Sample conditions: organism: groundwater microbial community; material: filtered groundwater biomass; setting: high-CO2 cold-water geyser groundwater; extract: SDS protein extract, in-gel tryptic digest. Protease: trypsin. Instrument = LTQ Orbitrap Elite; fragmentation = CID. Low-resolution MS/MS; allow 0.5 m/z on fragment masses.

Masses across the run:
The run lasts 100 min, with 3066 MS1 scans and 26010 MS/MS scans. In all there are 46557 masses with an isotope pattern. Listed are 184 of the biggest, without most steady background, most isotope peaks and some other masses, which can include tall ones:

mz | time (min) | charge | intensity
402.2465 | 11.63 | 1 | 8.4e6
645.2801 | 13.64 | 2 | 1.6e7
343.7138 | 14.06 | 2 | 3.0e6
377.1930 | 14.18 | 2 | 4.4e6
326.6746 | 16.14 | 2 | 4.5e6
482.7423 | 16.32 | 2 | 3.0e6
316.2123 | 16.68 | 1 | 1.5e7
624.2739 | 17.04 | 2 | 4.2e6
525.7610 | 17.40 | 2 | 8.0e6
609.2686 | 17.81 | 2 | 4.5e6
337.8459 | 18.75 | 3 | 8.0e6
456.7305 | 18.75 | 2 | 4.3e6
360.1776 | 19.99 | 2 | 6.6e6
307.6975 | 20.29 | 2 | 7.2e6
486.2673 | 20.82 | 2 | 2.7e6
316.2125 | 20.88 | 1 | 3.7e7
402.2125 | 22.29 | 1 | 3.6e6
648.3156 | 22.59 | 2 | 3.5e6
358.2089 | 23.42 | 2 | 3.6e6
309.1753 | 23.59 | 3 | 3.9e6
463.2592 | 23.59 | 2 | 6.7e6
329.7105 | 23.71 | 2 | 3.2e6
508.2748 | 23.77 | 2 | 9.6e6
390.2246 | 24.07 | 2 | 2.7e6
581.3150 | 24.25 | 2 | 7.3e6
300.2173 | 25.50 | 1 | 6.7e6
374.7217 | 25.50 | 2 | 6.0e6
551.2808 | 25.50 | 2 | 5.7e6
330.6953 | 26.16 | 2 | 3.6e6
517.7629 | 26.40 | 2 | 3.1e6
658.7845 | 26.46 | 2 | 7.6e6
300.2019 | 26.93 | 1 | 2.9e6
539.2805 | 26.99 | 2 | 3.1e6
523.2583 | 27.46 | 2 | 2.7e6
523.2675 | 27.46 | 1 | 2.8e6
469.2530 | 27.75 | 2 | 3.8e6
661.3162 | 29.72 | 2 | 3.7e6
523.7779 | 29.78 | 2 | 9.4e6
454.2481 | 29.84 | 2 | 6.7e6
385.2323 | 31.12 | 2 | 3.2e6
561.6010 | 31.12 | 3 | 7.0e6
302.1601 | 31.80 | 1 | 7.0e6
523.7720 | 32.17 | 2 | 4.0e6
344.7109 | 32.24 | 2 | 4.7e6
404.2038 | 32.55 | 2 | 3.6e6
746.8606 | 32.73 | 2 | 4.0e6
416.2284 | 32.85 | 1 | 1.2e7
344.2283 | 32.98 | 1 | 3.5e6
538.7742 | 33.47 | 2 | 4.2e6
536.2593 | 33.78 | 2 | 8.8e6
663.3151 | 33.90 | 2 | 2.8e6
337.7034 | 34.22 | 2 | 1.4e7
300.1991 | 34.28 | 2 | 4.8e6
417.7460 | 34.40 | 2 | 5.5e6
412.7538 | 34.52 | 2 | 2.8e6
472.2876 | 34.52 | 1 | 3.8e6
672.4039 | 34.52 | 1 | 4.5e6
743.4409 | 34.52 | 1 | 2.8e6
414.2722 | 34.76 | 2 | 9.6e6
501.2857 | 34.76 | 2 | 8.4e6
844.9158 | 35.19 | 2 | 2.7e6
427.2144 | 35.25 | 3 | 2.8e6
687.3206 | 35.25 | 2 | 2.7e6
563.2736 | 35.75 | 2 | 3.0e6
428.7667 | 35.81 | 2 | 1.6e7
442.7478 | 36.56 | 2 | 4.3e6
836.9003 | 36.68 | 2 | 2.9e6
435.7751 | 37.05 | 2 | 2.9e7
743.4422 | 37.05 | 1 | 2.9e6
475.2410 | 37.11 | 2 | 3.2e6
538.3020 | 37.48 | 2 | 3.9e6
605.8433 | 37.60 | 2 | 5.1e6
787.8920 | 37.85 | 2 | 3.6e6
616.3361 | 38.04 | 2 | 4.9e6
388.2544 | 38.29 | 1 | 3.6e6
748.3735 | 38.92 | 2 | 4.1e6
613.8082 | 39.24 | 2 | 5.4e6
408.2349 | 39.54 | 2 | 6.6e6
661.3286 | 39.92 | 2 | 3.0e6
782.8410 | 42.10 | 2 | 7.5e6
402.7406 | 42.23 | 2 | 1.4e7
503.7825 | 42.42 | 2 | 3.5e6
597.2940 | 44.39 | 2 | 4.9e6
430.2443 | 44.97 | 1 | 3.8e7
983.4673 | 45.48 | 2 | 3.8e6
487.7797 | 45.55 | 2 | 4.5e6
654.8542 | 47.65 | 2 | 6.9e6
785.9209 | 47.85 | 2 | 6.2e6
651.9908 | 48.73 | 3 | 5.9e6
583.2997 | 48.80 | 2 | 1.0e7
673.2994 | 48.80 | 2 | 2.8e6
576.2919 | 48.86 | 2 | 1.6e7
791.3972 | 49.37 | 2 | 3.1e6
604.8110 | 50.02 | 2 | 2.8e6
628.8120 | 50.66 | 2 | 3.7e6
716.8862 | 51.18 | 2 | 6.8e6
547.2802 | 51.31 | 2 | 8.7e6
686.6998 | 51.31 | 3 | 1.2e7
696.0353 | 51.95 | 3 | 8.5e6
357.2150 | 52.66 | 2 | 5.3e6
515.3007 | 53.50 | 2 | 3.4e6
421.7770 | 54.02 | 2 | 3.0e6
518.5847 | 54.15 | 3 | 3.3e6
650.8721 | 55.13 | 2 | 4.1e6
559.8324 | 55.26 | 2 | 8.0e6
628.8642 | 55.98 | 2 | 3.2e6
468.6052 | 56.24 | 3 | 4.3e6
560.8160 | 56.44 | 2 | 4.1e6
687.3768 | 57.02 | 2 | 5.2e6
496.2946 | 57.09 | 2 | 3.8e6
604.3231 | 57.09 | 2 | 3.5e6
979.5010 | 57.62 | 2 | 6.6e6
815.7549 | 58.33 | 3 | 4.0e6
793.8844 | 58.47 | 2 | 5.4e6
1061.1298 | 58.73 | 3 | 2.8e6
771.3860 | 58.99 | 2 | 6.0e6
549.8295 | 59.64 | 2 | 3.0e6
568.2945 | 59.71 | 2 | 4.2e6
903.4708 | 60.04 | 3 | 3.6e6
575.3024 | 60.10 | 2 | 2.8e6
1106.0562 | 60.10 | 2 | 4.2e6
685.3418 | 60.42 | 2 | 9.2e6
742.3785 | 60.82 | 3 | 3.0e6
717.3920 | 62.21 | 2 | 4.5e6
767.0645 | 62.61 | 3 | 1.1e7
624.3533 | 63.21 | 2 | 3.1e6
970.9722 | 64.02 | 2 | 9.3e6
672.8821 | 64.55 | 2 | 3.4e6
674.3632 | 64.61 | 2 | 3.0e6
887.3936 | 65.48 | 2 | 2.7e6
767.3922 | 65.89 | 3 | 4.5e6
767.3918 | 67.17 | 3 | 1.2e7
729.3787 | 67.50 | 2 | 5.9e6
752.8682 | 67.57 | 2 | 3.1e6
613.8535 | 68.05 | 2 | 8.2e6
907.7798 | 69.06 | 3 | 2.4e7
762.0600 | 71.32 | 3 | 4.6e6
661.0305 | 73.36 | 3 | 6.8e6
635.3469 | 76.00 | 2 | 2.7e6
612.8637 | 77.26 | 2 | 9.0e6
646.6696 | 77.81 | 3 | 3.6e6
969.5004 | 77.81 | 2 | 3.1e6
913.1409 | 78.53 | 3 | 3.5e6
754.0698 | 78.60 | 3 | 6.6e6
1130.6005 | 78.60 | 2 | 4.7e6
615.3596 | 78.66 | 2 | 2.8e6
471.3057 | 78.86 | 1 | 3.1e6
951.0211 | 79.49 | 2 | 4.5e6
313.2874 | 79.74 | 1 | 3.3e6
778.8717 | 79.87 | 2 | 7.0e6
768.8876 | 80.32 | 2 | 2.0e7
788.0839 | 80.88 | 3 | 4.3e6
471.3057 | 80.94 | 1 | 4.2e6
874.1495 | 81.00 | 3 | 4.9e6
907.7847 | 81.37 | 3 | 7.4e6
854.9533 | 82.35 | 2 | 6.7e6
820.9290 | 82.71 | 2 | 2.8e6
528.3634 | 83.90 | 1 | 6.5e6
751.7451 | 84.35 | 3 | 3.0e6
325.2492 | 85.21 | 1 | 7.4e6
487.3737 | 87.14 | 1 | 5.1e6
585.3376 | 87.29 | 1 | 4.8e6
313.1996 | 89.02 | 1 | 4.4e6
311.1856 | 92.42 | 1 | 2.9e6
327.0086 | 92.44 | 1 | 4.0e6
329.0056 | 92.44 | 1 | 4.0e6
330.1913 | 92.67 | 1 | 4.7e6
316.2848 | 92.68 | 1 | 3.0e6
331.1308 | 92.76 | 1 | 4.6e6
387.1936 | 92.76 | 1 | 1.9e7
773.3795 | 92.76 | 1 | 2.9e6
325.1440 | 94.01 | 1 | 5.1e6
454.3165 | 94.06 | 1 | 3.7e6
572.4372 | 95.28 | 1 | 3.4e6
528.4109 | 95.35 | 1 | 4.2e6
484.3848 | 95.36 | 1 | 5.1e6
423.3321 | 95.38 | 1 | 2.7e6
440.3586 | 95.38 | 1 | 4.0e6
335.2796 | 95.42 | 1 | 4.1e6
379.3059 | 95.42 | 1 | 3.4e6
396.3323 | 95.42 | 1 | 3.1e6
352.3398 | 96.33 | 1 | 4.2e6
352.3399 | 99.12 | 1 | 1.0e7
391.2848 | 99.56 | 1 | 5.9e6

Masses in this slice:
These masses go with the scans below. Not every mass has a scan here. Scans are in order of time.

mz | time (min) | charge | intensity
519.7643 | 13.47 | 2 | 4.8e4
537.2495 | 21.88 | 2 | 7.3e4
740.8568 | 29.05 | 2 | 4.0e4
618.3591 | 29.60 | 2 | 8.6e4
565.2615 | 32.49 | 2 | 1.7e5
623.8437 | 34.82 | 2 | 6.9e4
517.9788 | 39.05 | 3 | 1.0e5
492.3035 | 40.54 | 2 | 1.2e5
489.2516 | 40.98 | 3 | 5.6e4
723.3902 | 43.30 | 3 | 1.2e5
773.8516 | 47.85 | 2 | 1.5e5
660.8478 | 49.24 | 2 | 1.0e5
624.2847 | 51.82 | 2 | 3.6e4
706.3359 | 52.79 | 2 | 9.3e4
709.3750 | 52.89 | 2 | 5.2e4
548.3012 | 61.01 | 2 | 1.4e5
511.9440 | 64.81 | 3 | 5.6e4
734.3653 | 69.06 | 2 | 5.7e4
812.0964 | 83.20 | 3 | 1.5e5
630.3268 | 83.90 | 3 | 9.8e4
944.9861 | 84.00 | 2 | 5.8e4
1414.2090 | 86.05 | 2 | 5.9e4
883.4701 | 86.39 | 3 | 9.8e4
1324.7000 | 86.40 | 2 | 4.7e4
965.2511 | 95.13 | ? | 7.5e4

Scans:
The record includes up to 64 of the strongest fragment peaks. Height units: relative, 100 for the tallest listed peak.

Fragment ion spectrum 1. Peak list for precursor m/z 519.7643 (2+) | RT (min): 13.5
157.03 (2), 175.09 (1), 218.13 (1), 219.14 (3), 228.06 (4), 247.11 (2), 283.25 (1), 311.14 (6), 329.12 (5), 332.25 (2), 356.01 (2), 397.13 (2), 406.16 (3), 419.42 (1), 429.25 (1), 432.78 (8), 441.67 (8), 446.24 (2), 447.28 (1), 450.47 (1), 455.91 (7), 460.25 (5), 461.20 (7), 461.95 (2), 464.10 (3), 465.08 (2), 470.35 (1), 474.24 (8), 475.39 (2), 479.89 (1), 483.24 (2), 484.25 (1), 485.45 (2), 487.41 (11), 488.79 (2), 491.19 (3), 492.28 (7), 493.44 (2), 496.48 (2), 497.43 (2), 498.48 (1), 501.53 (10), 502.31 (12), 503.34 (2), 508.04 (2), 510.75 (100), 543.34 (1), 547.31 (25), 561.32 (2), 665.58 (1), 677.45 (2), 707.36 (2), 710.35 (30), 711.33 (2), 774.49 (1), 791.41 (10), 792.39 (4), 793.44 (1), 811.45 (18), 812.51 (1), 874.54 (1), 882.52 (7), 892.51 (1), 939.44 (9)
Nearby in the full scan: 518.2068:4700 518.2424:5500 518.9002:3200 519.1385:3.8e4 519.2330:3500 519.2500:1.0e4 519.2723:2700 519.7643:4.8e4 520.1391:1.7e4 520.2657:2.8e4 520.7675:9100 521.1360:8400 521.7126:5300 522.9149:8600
Best candidate: VGATYSQNAK
Probability correct: 0.99
What each peak is:
- 228.06: b3
- 311.14: b4-H2O
- 329.12: b4
- 332.25: y3
- 406.16: y7 2+
- 432.78: y8-H2O 2+
- 441.67: y8 2+
- 460.25: y4
- 461.20: y9-H2O 2+
- 474.24: b5-H2O
- 475.39: b5-H2O M+1
- 492.28: b5
- 493.44: b5 M+1
- 510.75: parent-H2O 2+
- 547.31: y5
- 561.32: b6-H2O
- 710.35: y6
- 711.33: y6 M+1
- 811.45: y7
- 812.51: y7 M+1
- 882.52: y8
- 939.44: y9

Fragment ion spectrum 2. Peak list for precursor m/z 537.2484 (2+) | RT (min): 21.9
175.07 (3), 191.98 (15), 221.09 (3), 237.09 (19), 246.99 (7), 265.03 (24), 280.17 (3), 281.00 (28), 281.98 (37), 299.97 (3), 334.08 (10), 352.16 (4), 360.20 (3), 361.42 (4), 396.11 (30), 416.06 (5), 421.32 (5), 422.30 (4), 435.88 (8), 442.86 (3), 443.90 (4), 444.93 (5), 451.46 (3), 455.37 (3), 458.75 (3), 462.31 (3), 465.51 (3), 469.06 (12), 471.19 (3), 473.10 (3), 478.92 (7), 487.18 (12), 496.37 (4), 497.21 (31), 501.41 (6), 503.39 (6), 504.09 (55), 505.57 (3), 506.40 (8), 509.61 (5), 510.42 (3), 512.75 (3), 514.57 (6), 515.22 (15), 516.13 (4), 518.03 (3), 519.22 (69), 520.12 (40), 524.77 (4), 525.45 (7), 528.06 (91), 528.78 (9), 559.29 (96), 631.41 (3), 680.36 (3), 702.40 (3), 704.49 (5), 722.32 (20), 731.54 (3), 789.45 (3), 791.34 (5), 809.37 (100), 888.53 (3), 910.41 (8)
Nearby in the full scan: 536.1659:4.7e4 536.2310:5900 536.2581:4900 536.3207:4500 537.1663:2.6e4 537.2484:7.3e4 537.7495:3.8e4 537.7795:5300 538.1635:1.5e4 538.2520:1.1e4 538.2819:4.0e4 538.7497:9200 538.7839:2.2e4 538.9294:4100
Best candidate: YTSYPTADR
Probability correct: 0.99
What each peak is:
- 175.07: y1
- 237.09: a2
- 265.03: b2
- 280.17: y5 2+
- 334.08: b3-H2O
- 352.16: b3
- 462.31: y4
- 487.18: a4
- 497.21: b4-H2O
- 515.22: b4
- 516.13: b4 M+1
- 528.06: parent-H2O 2+
- 559.29: y5
- 722.32: y6
- 791.34: y7-H2O
- 809.37: y7
- 910.41: y8

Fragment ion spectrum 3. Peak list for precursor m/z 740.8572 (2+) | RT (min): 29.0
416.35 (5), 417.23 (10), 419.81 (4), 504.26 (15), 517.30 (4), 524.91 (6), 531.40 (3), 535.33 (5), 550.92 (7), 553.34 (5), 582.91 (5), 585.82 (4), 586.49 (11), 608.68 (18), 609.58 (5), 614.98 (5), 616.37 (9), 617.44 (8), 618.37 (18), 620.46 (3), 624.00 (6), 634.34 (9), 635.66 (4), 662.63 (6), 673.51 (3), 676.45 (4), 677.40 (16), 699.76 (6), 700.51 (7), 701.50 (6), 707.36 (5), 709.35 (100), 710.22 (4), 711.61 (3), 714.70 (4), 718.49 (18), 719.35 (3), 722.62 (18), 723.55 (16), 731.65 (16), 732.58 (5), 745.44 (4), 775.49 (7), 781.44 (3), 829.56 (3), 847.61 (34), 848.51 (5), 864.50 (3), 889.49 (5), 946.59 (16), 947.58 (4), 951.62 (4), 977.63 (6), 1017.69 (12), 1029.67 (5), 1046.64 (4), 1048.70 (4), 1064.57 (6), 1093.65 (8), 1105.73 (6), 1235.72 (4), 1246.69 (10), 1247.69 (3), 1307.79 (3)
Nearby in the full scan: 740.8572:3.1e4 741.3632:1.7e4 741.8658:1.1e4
Best candidate: SM[+15.9949]TQAVETLSGGQR
Probability correct: 0.99
What each peak is:
- 417.23: y4
- 504.26: y5
- 517.30: b5-H2O
- 535.33: b5
- 616.37: b6-H2O
- 624.00: y12 2+
- 634.34: b6
- 700.51: y7-H2O
- 718.49: y7
- 719.35: y7 M+1
- 745.44: b7-H2O
- 829.56: y8-H2O
- 847.61: y8
- 848.51: y8 M+1
- 864.50: b8
- 946.59: y9
- 947.58: y9 M+1
- 977.63: b9
- 1017.69: y10
- 1046.64: b10-H2O
- 1064.57: b10
- 1093.65: a11
- 1246.69: y12
- 1247.69: y12 M+1

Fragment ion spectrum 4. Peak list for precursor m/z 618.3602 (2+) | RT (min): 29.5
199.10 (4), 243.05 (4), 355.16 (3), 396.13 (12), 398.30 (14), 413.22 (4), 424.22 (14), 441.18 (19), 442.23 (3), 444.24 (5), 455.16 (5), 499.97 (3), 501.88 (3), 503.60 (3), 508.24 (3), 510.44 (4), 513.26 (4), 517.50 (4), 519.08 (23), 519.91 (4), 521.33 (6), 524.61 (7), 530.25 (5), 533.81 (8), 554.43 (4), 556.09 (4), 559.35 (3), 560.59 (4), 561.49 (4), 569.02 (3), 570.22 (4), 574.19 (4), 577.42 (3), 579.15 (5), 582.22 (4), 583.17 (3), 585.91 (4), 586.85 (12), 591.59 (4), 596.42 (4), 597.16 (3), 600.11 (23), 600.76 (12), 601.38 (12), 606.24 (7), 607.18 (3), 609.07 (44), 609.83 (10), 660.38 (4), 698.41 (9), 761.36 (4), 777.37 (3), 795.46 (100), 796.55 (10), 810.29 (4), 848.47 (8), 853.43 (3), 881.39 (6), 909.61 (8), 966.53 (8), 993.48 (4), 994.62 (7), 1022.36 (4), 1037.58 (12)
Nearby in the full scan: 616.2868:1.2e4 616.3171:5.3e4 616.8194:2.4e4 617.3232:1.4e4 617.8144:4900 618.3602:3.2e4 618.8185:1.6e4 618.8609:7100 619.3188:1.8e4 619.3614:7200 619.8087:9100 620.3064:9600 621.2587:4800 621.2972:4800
Best candidate: VVAGNPPAAAQIK
Probability correct: 0.99
What each peak is:
- 199.10: b2
- 398.30: y8 2+
- 413.22: a5
- 424.22: b5-NH3
- 441.18: b5
- 513.26: y5-NH3
- 521.33: b6-NH3
- 530.25: y5
- 601.38: y6
- 609.07: parent-H2O 2+
- 698.41: y7
- 795.46: y8
- 796.55: y8 M+1
- 848.47: b10
- 909.61: y9
- 966.53: y10
- 1037.58: y11

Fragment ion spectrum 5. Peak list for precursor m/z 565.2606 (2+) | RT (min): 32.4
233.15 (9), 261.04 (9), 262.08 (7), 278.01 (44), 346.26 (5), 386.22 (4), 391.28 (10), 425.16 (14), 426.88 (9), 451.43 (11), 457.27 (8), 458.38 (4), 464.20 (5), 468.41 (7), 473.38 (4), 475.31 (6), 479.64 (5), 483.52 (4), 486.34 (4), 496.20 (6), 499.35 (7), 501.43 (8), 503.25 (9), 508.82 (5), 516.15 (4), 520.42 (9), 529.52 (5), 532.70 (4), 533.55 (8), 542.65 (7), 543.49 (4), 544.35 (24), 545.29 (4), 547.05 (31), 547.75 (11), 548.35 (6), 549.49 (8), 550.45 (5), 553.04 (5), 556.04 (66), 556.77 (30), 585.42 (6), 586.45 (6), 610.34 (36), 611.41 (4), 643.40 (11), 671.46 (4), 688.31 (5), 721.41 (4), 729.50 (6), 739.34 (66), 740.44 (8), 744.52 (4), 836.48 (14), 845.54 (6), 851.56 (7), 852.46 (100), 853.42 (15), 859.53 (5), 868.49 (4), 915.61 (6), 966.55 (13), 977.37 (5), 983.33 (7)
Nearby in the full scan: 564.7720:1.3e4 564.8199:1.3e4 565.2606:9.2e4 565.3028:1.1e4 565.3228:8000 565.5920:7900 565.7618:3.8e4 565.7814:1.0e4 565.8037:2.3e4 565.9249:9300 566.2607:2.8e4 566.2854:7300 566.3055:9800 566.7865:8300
Best candidate: YNIENAYDK
Probability correct: 0.99
What each peak is:
- 261.04: b2-NH3
- 278.01: b2
- 391.28: b3
- 425.16: y3
- 426.88: y7 2+
- 496.20: y4
- 503.25: b4-NH3
- 520.42: b4
- 556.04: parent-H2O 2+
- 610.34: y5
- 611.41: y5 M+1
- 688.31: b6-NH3
- 721.41: y6-H2O
- 739.34: y6
- 740.44: y6 M+1
- 852.46: y7
- 853.42: y7 M+1
- 868.49: b7
- 966.55: y8

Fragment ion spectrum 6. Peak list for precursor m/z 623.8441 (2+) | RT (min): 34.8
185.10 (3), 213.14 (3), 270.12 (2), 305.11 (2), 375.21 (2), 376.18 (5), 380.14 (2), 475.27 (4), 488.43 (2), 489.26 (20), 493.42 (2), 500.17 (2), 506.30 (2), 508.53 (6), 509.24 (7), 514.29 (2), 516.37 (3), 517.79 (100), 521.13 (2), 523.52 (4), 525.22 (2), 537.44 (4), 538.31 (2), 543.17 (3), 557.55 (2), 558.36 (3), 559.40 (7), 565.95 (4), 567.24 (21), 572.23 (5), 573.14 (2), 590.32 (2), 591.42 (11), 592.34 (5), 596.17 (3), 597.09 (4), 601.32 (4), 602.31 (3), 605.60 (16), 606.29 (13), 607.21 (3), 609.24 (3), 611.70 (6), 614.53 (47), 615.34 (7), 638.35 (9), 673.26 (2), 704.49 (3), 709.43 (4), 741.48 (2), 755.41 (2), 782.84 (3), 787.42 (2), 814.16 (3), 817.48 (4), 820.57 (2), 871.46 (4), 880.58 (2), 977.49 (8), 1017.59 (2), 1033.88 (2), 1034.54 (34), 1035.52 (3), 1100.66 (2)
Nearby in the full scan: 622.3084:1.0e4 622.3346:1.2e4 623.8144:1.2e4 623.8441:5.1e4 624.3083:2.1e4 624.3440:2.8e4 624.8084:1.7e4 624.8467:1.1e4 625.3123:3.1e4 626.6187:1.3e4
Best candidate: IVGPGNAYVASAK
Probability correct: 0.99
What each peak is:
- 185.10: a2
- 213.14: b2
- 270.12: b3
- 305.11: y3
- 376.18: y4
- 475.27: y5
- 489.26: y10 2+
- 517.79: y11 2+
- 538.31: b6
- 567.24: y12 2+
- 591.42: b7-H2O
- 609.24: b7
- 614.53: parent-H2O 2+
- 638.35: y6
- 709.43: y7
- 755.41: b8-NH3
- 871.46: b9
- 977.49: y10
- 1017.59: y11-NH3
- 1034.54: y11
- 1035.52: y11 M+1
- 1100.66: b12

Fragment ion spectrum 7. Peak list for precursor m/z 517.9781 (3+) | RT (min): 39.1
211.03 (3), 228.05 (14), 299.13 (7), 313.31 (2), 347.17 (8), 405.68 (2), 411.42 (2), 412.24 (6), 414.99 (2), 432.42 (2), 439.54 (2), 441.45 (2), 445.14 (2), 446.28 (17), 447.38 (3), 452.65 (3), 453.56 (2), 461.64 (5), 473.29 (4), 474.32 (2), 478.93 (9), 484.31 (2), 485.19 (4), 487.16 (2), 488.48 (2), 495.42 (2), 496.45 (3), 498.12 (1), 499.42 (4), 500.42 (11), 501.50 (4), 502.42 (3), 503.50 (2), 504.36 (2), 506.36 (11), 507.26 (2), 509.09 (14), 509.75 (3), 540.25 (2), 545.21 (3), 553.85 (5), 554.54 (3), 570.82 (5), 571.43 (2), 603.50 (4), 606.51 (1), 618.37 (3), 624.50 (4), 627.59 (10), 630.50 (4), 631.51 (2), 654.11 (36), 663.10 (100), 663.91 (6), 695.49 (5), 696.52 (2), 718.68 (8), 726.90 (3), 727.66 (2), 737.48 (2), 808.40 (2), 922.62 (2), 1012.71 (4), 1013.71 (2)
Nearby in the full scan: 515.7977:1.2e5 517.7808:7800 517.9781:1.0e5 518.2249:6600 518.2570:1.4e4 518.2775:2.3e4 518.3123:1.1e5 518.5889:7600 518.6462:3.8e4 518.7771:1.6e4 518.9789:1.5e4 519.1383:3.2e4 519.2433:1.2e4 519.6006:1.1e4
Best candidate: VQAIKPSPTLAVTAR
Probability correct: 0.99
What each peak is:
- 228.05: b2
- 299.13: b3
- 347.17: y3
- 412.24: b4
- 446.28: y4
- 447.38: y4 M+1
- 478.93: y14-H2O 3+
- 500.42: y5-NH3
- 501.50: y5-NH3 M+1
- 540.25: b5
- 553.85: b11 2+
- 570.82: y11 2+
- 603.50: b12 2+
- 627.59: y12 2+
- 630.50: y6
- 631.51: y6 M+1
- 654.11: b13 2+
- 663.10: y13 2+
- 726.90: y14 2+
- 922.62: b9
- 1012.71: y10
- 1013.71: y10 M+1

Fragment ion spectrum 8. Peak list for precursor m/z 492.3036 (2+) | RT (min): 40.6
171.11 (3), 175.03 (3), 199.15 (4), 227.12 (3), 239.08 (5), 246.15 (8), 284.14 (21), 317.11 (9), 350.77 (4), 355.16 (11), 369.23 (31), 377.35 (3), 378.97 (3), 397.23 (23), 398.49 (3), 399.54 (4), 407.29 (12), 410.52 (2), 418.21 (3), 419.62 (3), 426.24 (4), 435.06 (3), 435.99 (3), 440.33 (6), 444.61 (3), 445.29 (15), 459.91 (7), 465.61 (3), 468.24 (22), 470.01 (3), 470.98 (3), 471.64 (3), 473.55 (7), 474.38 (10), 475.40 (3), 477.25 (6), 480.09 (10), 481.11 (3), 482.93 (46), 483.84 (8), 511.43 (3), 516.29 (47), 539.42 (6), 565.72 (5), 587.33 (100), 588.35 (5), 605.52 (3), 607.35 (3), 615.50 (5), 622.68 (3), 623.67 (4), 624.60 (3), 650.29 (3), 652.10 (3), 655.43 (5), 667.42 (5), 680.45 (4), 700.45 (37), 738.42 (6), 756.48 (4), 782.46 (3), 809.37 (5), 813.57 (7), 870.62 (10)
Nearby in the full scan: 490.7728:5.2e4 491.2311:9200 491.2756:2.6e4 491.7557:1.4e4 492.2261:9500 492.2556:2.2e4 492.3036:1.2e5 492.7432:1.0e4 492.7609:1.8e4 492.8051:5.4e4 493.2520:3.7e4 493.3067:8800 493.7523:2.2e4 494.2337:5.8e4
Best candidate: IGLIAAQAAR
Probability correct: 0.99
What each peak is:
- 171.11: b2
- 175.03: y1
- 246.15: y2
- 284.14: b3
- 317.11: y3
- 369.23: a4
- 397.23: b4
- 407.29: y8 2+
- 440.33: a5
- 445.29: y4
- 468.24: b5
- 482.93: parent-H2O 2+
- 516.29: y5
- 539.42: b6
- 587.33: y6
- 588.35: y6 M+1
- 650.29: b7-NH3
- 667.42: b7
- 700.45: y7
- 738.42: b8
- 813.57: y8
- 870.62: y9

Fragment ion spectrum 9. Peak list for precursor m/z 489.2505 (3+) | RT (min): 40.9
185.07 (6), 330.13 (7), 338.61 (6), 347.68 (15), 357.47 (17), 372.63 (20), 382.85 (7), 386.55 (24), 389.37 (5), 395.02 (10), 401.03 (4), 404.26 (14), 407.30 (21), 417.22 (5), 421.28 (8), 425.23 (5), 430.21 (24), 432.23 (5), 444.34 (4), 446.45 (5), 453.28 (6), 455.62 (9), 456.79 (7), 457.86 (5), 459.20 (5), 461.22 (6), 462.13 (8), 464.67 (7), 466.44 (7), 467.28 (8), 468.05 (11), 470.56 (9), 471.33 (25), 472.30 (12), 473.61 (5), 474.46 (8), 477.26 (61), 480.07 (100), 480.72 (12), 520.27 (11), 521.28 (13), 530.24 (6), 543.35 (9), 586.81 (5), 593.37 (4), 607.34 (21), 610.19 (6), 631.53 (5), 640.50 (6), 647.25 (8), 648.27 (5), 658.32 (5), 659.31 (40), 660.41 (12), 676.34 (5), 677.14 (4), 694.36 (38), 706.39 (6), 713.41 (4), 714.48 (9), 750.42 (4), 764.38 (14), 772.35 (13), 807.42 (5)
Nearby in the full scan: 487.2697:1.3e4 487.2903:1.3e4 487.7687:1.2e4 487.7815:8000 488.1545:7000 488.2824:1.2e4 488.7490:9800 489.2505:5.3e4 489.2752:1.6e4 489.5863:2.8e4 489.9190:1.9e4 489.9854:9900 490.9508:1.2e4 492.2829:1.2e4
Best candidate: M[+15.9949]RPEEISSIIM[+15.9949]K
Probability correct: 0.99
What each peak is:
- 330.13: b5 2+
- 347.68: y6 2+
- 386.55: b6 2+
- 404.26: y7 2+
- 407.30: y3
- 430.21: b7 2+
- 520.27: y4
- 521.28: b9-H2O 2+
- 586.81: b10 2+
- 607.34: y5
- 659.31: b5
- 676.34: y6-H2O
- 694.36: y6
- 772.35: b6
- 807.42: y7

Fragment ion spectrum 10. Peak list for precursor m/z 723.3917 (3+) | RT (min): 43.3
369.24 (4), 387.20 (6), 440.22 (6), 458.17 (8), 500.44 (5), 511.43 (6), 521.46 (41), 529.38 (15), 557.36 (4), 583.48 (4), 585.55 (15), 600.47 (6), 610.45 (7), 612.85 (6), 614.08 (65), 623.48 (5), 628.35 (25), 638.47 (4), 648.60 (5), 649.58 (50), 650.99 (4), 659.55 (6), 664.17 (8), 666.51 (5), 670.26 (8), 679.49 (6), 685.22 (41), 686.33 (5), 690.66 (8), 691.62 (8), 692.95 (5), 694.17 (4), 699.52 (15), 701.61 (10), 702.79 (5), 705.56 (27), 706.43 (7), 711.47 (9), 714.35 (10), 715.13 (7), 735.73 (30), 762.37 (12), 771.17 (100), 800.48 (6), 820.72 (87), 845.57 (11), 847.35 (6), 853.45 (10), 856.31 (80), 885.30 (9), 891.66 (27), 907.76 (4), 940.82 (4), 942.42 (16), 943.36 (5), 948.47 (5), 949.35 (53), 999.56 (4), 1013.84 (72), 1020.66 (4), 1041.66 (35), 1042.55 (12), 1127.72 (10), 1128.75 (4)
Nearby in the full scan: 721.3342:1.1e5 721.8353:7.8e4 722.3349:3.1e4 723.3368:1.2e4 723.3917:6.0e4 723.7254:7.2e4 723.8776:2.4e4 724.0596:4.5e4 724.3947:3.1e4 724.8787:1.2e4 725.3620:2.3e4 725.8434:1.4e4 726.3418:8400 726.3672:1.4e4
Best candidate: AAEDAAVATAAGKPVQSAEIVAK
Probability correct: 0.99
What each peak is:
- 369.24: b4-H2O
- 387.20: b4
- 440.22: b5-H2O
- 458.17: b5
- 500.44: b12 2+
- 521.46: y10 2+
- 529.38: b6
- 585.55: y11 2+
- 610.45: b7-H2O
- 612.85: b14 2+
- 614.08: y12 2+
- 628.35: b7
- 649.58: y13 2+
- 685.22: y14 2+
- 699.52: b8 or y7-H2O
- 735.73: y15 2+
- 771.17: y16 2+
- 800.48: b9
- 820.72: y17 2+
- 845.57: y8
- 853.45: b10-H2O
- 856.31: y18 2+
- 891.66: y19 2+
- 942.42: b11
- 943.36: b11 M+1
- 949.35: y20 2+
- 999.56: b12
- 1013.84: y21 2+
- 1041.66: y10
- 1042.55: y10 M+1
- 1127.72: b13
- 1128.75: b13 M+1

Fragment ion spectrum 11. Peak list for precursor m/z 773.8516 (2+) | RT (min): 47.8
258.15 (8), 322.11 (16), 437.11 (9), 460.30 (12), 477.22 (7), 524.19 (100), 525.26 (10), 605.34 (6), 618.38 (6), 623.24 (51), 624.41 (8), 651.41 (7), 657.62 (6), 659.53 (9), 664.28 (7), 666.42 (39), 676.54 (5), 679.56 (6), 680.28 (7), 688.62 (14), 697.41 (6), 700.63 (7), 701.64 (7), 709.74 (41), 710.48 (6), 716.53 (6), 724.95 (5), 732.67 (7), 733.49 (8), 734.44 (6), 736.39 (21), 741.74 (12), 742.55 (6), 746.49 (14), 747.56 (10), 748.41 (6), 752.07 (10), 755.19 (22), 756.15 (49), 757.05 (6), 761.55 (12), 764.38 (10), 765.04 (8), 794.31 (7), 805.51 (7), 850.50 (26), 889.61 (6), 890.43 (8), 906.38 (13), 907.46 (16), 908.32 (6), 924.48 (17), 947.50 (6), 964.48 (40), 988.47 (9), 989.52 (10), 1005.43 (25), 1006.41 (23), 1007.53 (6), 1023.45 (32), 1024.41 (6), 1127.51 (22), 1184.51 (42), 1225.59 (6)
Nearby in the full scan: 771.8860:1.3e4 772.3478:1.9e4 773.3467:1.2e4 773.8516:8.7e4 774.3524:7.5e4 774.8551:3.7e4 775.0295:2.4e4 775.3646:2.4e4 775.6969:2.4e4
Best candidate: GASFGYNNLVSDM[+15.9949]R
Probability correct: 0.99
What each peak is:
- 322.11: y2
- 437.11: y3
- 524.19: y4
- 525.26: y4 M+1
- 605.34: y5-H2O
- 623.24: y5
- 624.41: y5 M+1
- 666.42: y11 2+
- 680.28: b7-NH3
- 697.41: b7
- 709.74: y12 2+
- 736.39: y6
- 794.31: b8-NH3
- 850.50: y7
- 906.38: b9-H2O
- 907.46: b9-NH3
- 908.32: b9-NH3 M+1
- 924.48: b9
- 947.50: y8-NH3
- 964.48: y8
- 1005.43: b10-H2O
- 1023.45: b10
- 1024.41: b10 M+1
- 1127.51: y9
- 1184.51: y10
- 1225.59: b12

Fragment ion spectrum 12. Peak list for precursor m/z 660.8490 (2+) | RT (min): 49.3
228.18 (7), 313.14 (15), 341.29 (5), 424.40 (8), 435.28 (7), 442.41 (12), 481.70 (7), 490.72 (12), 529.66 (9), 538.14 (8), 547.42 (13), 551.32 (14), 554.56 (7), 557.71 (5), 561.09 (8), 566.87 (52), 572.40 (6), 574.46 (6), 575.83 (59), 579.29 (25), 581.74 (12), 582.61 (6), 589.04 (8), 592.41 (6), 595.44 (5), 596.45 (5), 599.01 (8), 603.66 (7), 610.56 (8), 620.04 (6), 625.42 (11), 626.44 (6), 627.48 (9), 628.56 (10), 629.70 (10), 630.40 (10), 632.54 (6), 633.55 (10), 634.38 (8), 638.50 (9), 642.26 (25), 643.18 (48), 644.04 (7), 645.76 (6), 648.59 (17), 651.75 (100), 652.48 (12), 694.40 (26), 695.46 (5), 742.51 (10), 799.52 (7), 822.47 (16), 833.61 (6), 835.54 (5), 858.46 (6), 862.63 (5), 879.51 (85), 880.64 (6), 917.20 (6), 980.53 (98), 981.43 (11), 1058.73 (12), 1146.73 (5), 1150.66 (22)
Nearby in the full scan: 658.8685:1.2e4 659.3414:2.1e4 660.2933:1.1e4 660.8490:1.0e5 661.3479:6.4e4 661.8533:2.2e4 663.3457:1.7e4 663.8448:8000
Best candidate: AVGLTGQDGSFIR
Probability correct: 0.99
What each peak is:
- 228.18: b3
- 341.29: b4
- 424.40: b5-H2O
- 435.28: y3
- 442.41: b5
- 490.72: y9 2+
- 547.42: y10 2+
- 566.87: y11-H2O 2+
- 575.83: y11 2+
- 579.29: y5
- 625.42: y12 2+
- 627.48: b7
- 651.75: parent-H2O 2+
- 694.40: y6
- 695.46: y6 M+1
- 742.51: b8
- 799.52: b9
- 822.47: y7
- 858.46: a10
- 879.51: y8
- 880.64: y8 M+1
- 980.53: y9
- 981.43: y9 M+1
- 1146.73: b12
- 1150.66: y11

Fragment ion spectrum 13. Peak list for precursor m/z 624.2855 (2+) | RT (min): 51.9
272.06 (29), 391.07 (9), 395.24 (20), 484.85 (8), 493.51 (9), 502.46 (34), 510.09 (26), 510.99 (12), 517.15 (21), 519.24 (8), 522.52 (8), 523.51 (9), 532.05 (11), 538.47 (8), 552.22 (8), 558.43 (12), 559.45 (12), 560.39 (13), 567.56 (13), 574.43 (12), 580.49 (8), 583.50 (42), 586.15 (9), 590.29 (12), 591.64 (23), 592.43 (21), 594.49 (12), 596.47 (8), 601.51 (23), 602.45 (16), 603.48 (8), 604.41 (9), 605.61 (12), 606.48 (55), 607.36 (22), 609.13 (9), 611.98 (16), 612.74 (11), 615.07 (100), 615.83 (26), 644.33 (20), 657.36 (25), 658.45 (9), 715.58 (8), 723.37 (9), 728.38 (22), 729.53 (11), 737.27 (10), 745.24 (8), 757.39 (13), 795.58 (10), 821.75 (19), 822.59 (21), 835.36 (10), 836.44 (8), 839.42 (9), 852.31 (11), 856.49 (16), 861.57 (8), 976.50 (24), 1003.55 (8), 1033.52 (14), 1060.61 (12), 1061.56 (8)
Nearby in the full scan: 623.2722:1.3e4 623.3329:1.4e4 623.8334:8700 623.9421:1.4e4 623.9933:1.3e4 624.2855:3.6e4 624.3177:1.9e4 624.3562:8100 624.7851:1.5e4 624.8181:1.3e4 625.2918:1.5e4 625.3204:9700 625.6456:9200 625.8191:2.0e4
Best candidate: WGM[+15.9949]QAFDTFK picked at isotope +1
Probability correct: 0.99
What each peak is:
- 391.07: b3
- 395.24: y3
- 502.46: y8 2+
- 519.24: b4
- 590.29: b5
- 615.07: parent-H2O 2+
- 657.36: y5
- 658.45: y5 M+1
- 728.38: y6
- 729.53: y6 M+1
- 737.27: b6
- 835.36: b7-NH3
- 839.42: y7-NH3
- 852.31: b7
- 856.49: y7
- 1003.55: y8
- 1060.61: y9
- 1061.56: y9 M+1

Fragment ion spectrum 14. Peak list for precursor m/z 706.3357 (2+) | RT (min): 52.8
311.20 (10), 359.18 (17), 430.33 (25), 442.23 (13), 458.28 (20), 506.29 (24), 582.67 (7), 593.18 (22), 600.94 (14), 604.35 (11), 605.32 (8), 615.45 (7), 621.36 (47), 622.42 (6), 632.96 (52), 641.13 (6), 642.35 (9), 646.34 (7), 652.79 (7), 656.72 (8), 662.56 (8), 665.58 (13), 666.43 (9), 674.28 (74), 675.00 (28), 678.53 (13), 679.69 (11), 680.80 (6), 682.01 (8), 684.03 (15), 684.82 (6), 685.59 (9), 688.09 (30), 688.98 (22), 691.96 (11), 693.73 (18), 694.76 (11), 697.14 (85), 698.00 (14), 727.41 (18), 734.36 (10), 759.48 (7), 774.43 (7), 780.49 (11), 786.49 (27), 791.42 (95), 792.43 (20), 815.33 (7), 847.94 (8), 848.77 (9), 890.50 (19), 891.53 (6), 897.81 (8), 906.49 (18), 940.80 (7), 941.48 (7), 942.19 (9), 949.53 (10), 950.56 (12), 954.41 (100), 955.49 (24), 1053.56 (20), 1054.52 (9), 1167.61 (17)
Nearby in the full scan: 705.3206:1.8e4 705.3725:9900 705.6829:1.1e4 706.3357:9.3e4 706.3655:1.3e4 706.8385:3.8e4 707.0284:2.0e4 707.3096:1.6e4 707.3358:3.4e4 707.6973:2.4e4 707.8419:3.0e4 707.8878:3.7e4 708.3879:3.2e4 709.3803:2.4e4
Best candidate: FPNVYGIDM[+15.9949]PSR
Probability correct: 0.99
What each peak is:
- 359.18: b3 or y3
- 430.33: a4
- 458.28: b4
- 506.29: y4
- 604.35: b5-NH3
- 621.36: y5 or b5
- 632.96: y11 2+
- 697.14: parent-H2O 2+
- 734.36: y6
- 791.42: y7
- 792.43: y7 M+1
- 906.49: b8
- 954.41: y8
- 955.49: y8 M+1
- 1053.56: y9 or b9
- 1167.61: y10

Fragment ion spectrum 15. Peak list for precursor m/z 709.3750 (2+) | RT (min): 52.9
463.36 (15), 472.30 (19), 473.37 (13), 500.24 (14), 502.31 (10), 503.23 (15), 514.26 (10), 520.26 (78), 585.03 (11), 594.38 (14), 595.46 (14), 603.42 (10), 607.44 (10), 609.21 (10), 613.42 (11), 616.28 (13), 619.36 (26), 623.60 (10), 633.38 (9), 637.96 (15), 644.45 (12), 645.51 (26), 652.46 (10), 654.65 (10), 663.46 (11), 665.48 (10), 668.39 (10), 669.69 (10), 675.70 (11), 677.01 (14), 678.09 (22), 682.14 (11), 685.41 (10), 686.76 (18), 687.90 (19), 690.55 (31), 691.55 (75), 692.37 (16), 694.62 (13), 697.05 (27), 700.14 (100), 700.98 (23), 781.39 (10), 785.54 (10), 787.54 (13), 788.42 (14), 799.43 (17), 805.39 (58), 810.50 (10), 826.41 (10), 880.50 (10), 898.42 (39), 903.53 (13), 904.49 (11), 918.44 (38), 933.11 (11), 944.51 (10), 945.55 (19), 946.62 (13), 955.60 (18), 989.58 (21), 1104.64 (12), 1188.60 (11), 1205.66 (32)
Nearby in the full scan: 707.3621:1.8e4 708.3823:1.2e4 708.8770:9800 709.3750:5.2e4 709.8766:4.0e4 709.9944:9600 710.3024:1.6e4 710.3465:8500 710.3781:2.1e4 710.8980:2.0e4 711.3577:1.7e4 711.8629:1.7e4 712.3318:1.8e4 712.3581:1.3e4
Best candidate: VITDALDAVGNTTK
Probability correct: 0.90
What each peak is:
- 463.36: y4
- 472.30: a5
- 500.24: b5
- 502.31: y5-H2O
- 503.23: y5-NH3
- 520.26: y5
- 603.42: y12 2+
- 613.42: b6
- 619.36: y6
- 690.55: y7
- 700.14: parent-H2O 2+
- 781.39: b8-H2O
- 788.42: y8-NH3
- 799.43: b8
- 805.39: y8
- 880.50: b9-H2O
- 898.42: b9
- 918.44: y9
- 955.60: b10
- 989.58: y10
- 1104.64: y11
- 1188.60: y12-NH3
- 1205.66: y12

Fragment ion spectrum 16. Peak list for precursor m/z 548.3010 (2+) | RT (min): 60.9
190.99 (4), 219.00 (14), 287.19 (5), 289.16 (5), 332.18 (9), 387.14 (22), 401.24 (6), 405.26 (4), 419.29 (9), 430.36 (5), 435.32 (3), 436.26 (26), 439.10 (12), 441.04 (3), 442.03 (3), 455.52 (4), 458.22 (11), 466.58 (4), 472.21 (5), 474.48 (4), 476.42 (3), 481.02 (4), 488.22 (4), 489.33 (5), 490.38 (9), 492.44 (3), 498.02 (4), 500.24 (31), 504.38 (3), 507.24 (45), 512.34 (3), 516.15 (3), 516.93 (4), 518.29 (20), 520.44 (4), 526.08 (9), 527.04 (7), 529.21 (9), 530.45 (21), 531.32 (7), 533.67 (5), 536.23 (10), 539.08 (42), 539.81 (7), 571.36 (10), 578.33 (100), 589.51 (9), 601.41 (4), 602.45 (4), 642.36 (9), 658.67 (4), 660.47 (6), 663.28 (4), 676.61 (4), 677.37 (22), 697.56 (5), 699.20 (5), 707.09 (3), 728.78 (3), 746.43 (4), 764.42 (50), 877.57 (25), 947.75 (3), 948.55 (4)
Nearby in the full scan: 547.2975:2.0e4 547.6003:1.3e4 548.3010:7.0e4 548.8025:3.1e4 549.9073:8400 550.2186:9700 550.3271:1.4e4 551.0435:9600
Best candidate: FALSVAAFNR
Probability correct: 0.99
What each peak is:
- 219.00: b2
- 289.16: y2
- 332.18: b3
- 401.24: b4-H2O
- 419.29: b4
- 436.26: y3
- 489.33: y4-H2O
- 500.24: b5-H2O
- 507.24: y4
- 518.29: b5
- 539.08: parent-H2O 2+
- 571.36: b6-H2O
- 578.33: y5
- 642.36: b7-H2O
- 660.47: b7
- 677.37: y6
- 746.43: y7-H2O
- 764.42: y7
- 877.57: y8
- 948.55: y9

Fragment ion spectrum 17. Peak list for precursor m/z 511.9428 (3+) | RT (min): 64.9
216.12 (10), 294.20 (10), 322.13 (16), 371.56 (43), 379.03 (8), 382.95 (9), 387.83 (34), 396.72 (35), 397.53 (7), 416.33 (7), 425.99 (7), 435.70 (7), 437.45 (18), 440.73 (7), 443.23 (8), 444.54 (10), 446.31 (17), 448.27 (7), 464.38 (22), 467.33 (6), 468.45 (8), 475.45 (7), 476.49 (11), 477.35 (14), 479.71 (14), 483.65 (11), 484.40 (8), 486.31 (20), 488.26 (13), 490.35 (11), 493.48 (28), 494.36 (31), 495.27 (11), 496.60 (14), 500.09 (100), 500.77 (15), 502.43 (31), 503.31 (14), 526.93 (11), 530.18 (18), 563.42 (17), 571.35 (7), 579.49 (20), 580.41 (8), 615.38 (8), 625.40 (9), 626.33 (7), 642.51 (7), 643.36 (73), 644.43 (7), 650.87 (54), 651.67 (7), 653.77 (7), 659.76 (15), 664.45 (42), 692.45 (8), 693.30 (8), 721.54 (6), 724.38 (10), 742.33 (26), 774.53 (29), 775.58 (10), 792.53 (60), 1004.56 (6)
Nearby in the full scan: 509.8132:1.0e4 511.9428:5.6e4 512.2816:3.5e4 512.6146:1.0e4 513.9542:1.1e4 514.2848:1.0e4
Best candidate: SQAQDLVQTVAVFK
Probability correct: 0.90
What each peak is:
- 216.12: b2
- 294.20: y2
- 371.56: b7 2+
- 387.83: y7-H2O 2+
- 396.72: y7 2+
- 435.70: b8 2+
- 437.45: y8-H2O 2+
- 446.31: y8 2+ or y4-H2O
- 464.38: y4
- 477.35: b9-H2O 2+
- 486.31: b9 2+
- 526.93: b10-H2O 2+
- 530.18: b5
- 563.42: y5
- 571.35: b11 2+
- 615.38: a6 or y11-H2O 2+
- 625.40: b6-H2O
- 643.36: b6
- 644.43: b6 M+1
- 650.87: y12-H2O 2+
- 664.45: y6
- 724.38: b7-H2O or y13 2+
- 742.33: b7
- 774.53: y7-H2O
- 775.58: y7-H2O M+1
- 792.53: y7
- 1004.56: y9

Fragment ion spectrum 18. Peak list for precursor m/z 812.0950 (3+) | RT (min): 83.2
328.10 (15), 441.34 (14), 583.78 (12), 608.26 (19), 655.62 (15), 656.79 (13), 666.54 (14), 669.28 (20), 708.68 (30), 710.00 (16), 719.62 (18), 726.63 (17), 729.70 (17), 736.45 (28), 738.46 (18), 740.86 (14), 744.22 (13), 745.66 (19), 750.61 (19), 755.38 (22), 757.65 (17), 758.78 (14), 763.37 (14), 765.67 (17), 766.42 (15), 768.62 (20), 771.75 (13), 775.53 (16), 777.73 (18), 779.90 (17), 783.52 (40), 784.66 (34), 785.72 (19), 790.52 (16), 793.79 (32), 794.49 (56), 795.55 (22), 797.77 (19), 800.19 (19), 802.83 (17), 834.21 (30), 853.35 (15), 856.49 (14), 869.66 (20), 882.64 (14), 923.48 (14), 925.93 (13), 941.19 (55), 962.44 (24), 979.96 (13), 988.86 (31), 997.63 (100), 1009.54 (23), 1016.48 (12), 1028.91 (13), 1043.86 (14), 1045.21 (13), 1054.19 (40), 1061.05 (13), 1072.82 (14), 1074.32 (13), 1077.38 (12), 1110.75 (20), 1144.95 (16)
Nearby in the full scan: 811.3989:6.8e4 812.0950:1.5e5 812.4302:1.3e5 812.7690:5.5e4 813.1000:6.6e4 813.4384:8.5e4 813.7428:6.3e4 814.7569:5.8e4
Best candidate: DVLLLDVTPLSLGIETM[+15.9949]GGVM[+15.9949]TK
Probability correct: 0.90
What each peak is:
- 328.10: b3
- 441.34: b4
- 583.78: b11 2+
- 608.26: y6
- 755.38: y7
- 768.62: b7
- 783.52: y15 2+
- 834.21: y16 2+
- 856.49: y8
- 869.66: b8
- 941.19: y18 2+
- 997.63: y19 2+
- 1054.19: y20 2+
- 1110.75: y21 2+
- 1144.95: b22 2+

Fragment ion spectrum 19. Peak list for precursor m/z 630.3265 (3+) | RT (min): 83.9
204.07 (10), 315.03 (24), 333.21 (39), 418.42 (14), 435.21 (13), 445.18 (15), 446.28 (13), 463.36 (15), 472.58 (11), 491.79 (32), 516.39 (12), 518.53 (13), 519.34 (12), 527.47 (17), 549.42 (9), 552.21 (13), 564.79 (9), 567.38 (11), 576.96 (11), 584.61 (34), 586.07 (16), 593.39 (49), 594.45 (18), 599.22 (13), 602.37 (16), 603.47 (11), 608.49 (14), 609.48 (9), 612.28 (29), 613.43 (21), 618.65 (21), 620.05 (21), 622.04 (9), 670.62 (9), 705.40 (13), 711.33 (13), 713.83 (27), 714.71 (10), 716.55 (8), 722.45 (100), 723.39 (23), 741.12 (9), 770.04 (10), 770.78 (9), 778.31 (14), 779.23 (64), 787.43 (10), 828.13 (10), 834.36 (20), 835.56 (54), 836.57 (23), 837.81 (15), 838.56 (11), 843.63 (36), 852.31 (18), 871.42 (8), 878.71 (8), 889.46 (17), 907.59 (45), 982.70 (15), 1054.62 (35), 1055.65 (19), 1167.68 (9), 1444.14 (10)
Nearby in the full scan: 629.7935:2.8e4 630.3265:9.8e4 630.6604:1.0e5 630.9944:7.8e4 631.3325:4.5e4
Best candidate: VSYISTAGGAFLEFLEGK
Probability correct: 0.99
What each peak is:
- 204.07: y2
- 333.21: y3
- 418.42: y7 2+
- 446.28: y4
- 463.36: b4
- 491.79: y8 2+
- 527.47: y9 2+
- 584.61: y11 2+ or b12 2+
- 593.39: y5
- 594.45: y5 M+1
- 620.05: y12 2+
- 670.62: y13 2+
- 722.45: y6 or b7
- 770.04: b15-H2O 2+
- 770.78: y15 2+
- 779.23: b15 2+
- 835.56: y7
- 843.63: b16 2+
- 852.31: y16 2+
- 907.59: b10
- 982.70: y8
- 1054.62: b11
- 1055.65: b11 M+1
- 1167.68: y11 or b12

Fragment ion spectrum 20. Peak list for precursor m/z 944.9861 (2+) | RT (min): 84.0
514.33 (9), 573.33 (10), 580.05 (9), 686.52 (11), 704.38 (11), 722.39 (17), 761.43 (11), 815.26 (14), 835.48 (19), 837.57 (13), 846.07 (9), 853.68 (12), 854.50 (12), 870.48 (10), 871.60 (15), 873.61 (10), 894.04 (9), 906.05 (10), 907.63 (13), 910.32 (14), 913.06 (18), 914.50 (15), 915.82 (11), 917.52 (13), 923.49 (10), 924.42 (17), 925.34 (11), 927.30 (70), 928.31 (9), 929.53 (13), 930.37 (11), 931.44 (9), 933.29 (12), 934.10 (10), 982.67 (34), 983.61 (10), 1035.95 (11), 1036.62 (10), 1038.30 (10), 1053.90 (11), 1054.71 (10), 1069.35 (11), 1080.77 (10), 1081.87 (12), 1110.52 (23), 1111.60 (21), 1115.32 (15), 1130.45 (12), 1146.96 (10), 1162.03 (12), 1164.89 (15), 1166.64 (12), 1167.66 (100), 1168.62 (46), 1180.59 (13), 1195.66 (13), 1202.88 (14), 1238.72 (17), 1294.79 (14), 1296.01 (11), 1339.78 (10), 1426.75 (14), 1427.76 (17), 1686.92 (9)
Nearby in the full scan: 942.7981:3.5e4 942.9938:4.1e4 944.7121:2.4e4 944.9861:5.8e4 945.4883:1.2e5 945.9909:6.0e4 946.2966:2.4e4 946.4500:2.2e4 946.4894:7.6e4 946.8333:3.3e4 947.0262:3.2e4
The same neutral mass as scan 19, at another charge and at about the same time. Recurring here: that scan's b10, y7 and y8.
Best candidate: VSYISTAGGAFLEFLEGK
Probability correct: 0.99
What each peak is:
- 704.38: b7-H2O or y6-H2O
- 722.39: y6 or b7
- 761.43: b8-H2O
- 835.48: y7
- 907.63: b10
- 982.67: y8
- 983.61: y8 M+1
- 1036.62: y9-NH3 or b11-H2O
- 1110.52: y10
- 1167.66: y11
- 1168.62: y11 M+1
- 1238.72: y12
- 1339.78: y13
- 1426.75: y14

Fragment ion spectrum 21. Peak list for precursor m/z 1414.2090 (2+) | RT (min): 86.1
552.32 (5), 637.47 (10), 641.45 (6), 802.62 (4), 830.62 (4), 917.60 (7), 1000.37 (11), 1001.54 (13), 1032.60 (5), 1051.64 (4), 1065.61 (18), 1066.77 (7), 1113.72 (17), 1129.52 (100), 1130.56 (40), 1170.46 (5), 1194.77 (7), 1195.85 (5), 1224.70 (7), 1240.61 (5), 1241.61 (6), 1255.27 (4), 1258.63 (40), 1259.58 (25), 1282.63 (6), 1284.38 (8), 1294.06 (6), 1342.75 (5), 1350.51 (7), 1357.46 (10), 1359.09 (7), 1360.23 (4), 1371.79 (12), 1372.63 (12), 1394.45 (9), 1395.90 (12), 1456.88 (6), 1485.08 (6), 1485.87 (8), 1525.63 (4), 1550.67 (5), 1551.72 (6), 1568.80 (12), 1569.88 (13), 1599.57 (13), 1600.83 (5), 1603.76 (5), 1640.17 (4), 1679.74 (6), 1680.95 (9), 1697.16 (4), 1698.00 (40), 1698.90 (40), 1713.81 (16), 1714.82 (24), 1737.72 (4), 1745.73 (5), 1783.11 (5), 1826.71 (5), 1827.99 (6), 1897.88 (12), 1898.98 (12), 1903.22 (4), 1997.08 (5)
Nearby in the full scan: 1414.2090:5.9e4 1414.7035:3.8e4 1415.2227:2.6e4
Best candidate: DFPEIEVVAINDLLEPDYLAYM[+15.9949]LK picked at isotope +1
Probability correct: 0.98
What each peak is:
- 552.32: y4-H2O
- 641.45: y5
- 830.62: b7
- 917.60: y7
- 1000.37: b9
- 1032.60: y8
- 1113.72: b10
- 1129.52: y9
- 1130.56: y9 M+1
- 1240.61: y10-H2O
- 1241.61: y10-NH3
- 1258.63: y10
- 1259.58: y10 M+1
- 1282.63: y22 2+
- 1342.75: b12
- 1371.79: y11
- 1372.63: y11 M+1
- 1550.67: b14-H2O
- 1551.72: b14-NH3
- 1568.80: b14
- 1569.88: b14 M+1
- 1599.57: y13
- 1679.74: b15-H2O
- 1680.95: b15-NH3
- 1698.00: b15
- 1698.90: b15 M+1
- 1713.81: y14
- 1826.71: y15
- 1897.88: y16
- 1898.98: y16 M+1
- 1997.08: y17

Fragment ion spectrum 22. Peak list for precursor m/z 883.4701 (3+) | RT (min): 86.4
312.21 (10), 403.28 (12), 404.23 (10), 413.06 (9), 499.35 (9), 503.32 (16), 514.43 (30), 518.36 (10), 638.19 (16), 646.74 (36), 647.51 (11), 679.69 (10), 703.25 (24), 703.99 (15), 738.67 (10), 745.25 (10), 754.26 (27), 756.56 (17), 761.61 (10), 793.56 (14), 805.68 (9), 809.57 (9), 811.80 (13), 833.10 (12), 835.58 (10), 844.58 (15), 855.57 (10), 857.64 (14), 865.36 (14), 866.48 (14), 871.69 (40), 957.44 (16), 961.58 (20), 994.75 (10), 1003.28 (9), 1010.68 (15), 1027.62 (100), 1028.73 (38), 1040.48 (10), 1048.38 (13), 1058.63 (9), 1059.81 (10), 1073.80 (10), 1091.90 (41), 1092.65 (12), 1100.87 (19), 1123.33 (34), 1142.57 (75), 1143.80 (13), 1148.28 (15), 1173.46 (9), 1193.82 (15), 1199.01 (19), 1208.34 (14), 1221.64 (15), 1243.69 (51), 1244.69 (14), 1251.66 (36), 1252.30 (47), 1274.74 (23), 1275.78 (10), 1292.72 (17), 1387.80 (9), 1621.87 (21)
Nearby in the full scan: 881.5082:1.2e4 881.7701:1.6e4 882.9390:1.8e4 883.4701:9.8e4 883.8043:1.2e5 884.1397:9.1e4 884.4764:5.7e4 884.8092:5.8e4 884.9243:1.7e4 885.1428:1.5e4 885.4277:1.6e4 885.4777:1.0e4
Best candidate: SFTISSNEILEALTDPLNSIVSAVK
Probability correct: 0.99
What each peak is:
- 503.32: y5
- 514.43: y10 2+
- 518.36: b5-H2O
- 646.74: b12 2+
- 703.25: y7 or b13 2+
- 754.26: b14 2+
- 811.80: b15 2+
- 835.58: y16 2+
- 1010.68: y10-NH3
- 1027.62: y10
- 1028.73: y10 M+1
- 1073.80: b20 2+
- 1100.87: y21 2+
- 1123.33: b21 2+
- 1142.57: y11
- 1148.28: y22-H2O 2+
- 1221.64: b11
- 1243.69: y12
- 1244.69: y12 M+1
- 1251.66: b24 2+
- 1292.72: b12
- 1621.87: b15

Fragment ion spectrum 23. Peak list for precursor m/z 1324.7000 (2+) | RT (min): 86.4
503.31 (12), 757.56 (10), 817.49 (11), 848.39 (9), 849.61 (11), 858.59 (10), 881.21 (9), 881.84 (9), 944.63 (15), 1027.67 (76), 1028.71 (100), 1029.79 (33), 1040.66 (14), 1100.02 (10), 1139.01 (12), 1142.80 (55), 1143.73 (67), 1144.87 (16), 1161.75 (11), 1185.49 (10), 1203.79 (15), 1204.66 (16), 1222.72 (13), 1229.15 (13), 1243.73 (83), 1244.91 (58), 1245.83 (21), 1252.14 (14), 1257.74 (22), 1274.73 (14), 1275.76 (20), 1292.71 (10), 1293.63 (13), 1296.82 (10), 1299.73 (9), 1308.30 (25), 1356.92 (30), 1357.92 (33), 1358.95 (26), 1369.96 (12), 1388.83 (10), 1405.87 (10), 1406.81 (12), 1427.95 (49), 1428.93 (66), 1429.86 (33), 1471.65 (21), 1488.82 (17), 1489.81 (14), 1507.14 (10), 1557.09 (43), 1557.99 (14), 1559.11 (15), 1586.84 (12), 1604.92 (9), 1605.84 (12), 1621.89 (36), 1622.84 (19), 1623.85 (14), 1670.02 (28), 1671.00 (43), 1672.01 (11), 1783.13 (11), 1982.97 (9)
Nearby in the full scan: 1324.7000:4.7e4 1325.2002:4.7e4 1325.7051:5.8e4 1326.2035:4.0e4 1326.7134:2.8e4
The same neutral mass as scan 22, at another charge and at about the same time. Shared peaks include scan 22's b12, b15, y5, y10, y11 and y12.
Best candidate: SFTISSNEILEALTDPLNSIVSAVK
Probability correct: 0.90
What each peak is:
- 503.31: y5
- 817.49: y8
- 848.39: b8-H2O
- 849.61: b8-NH3
- 1027.67: y10
- 1142.80: y11
- 1203.79: b11-H2O
- 1204.66: b11-NH3
- 1243.73: y12
- 1244.91: y12 M+1
- 1274.73: b12-H2O
- 1275.76: b12-NH3
- 1292.71: b12
- 1356.92: y13
- 1388.83: b13-NH3
- 1405.87: b13
- 1427.95: y14
- 1488.82: b14-H2O
- 1557.09: y15
- 1557.99: y15 M+1
- 1604.92: b15-NH3
- 1621.89: b15
- 1622.84: b15 M+1
- 1670.02: y16
- 1783.13: y17

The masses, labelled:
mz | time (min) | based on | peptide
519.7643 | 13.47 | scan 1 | VGATYSQNAK
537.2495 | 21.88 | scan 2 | YTSYPTADR
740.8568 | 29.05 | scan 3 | SM[+15.9949]TQAVETLSGGQR
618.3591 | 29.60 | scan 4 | VVAGNPPAAAQIK
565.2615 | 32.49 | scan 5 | YNIENAYDK
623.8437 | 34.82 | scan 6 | IVGPGNAYVASAK
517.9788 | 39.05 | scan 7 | VQAIKPSPTLAVTAR
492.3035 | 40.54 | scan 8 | IGLIAAQAAR
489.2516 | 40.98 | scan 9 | M[+15.9949]RPEEISSIIM[+15.9949]K
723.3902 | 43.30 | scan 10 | AAEDAAVATAAGKPVQSAEIVAK
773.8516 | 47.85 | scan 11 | GASFGYNNLVSDM[+15.9949]R
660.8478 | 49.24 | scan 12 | AVGLTGQDGSFIR
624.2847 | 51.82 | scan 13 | WGM[+15.9949]QAFDTFK picked at isotope +1
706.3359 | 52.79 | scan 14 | FPNVYGIDM[+15.9949]PSR
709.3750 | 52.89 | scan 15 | VITDALDAVGNTTK
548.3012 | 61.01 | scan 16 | FALSVAAFNR
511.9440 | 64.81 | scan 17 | SQAQDLVQTVAVFK
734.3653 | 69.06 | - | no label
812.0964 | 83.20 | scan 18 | DVLLLDVTPLSLGIETM[+15.9949]GGVM[+15.9949]TK
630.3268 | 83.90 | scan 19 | VSYISTAGGAFLEFLEGK
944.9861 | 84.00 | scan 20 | VSYISTAGGAFLEFLEGK
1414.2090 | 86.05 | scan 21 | DFPEIEVVAINDLLEPDYLAYM[+15.9949]LK picked at isotope +1
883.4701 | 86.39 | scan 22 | SFTISSNEILEALTDPLNSIVSAVK
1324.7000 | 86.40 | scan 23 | SFTISSNEILEALTDPLNSIVSAVK
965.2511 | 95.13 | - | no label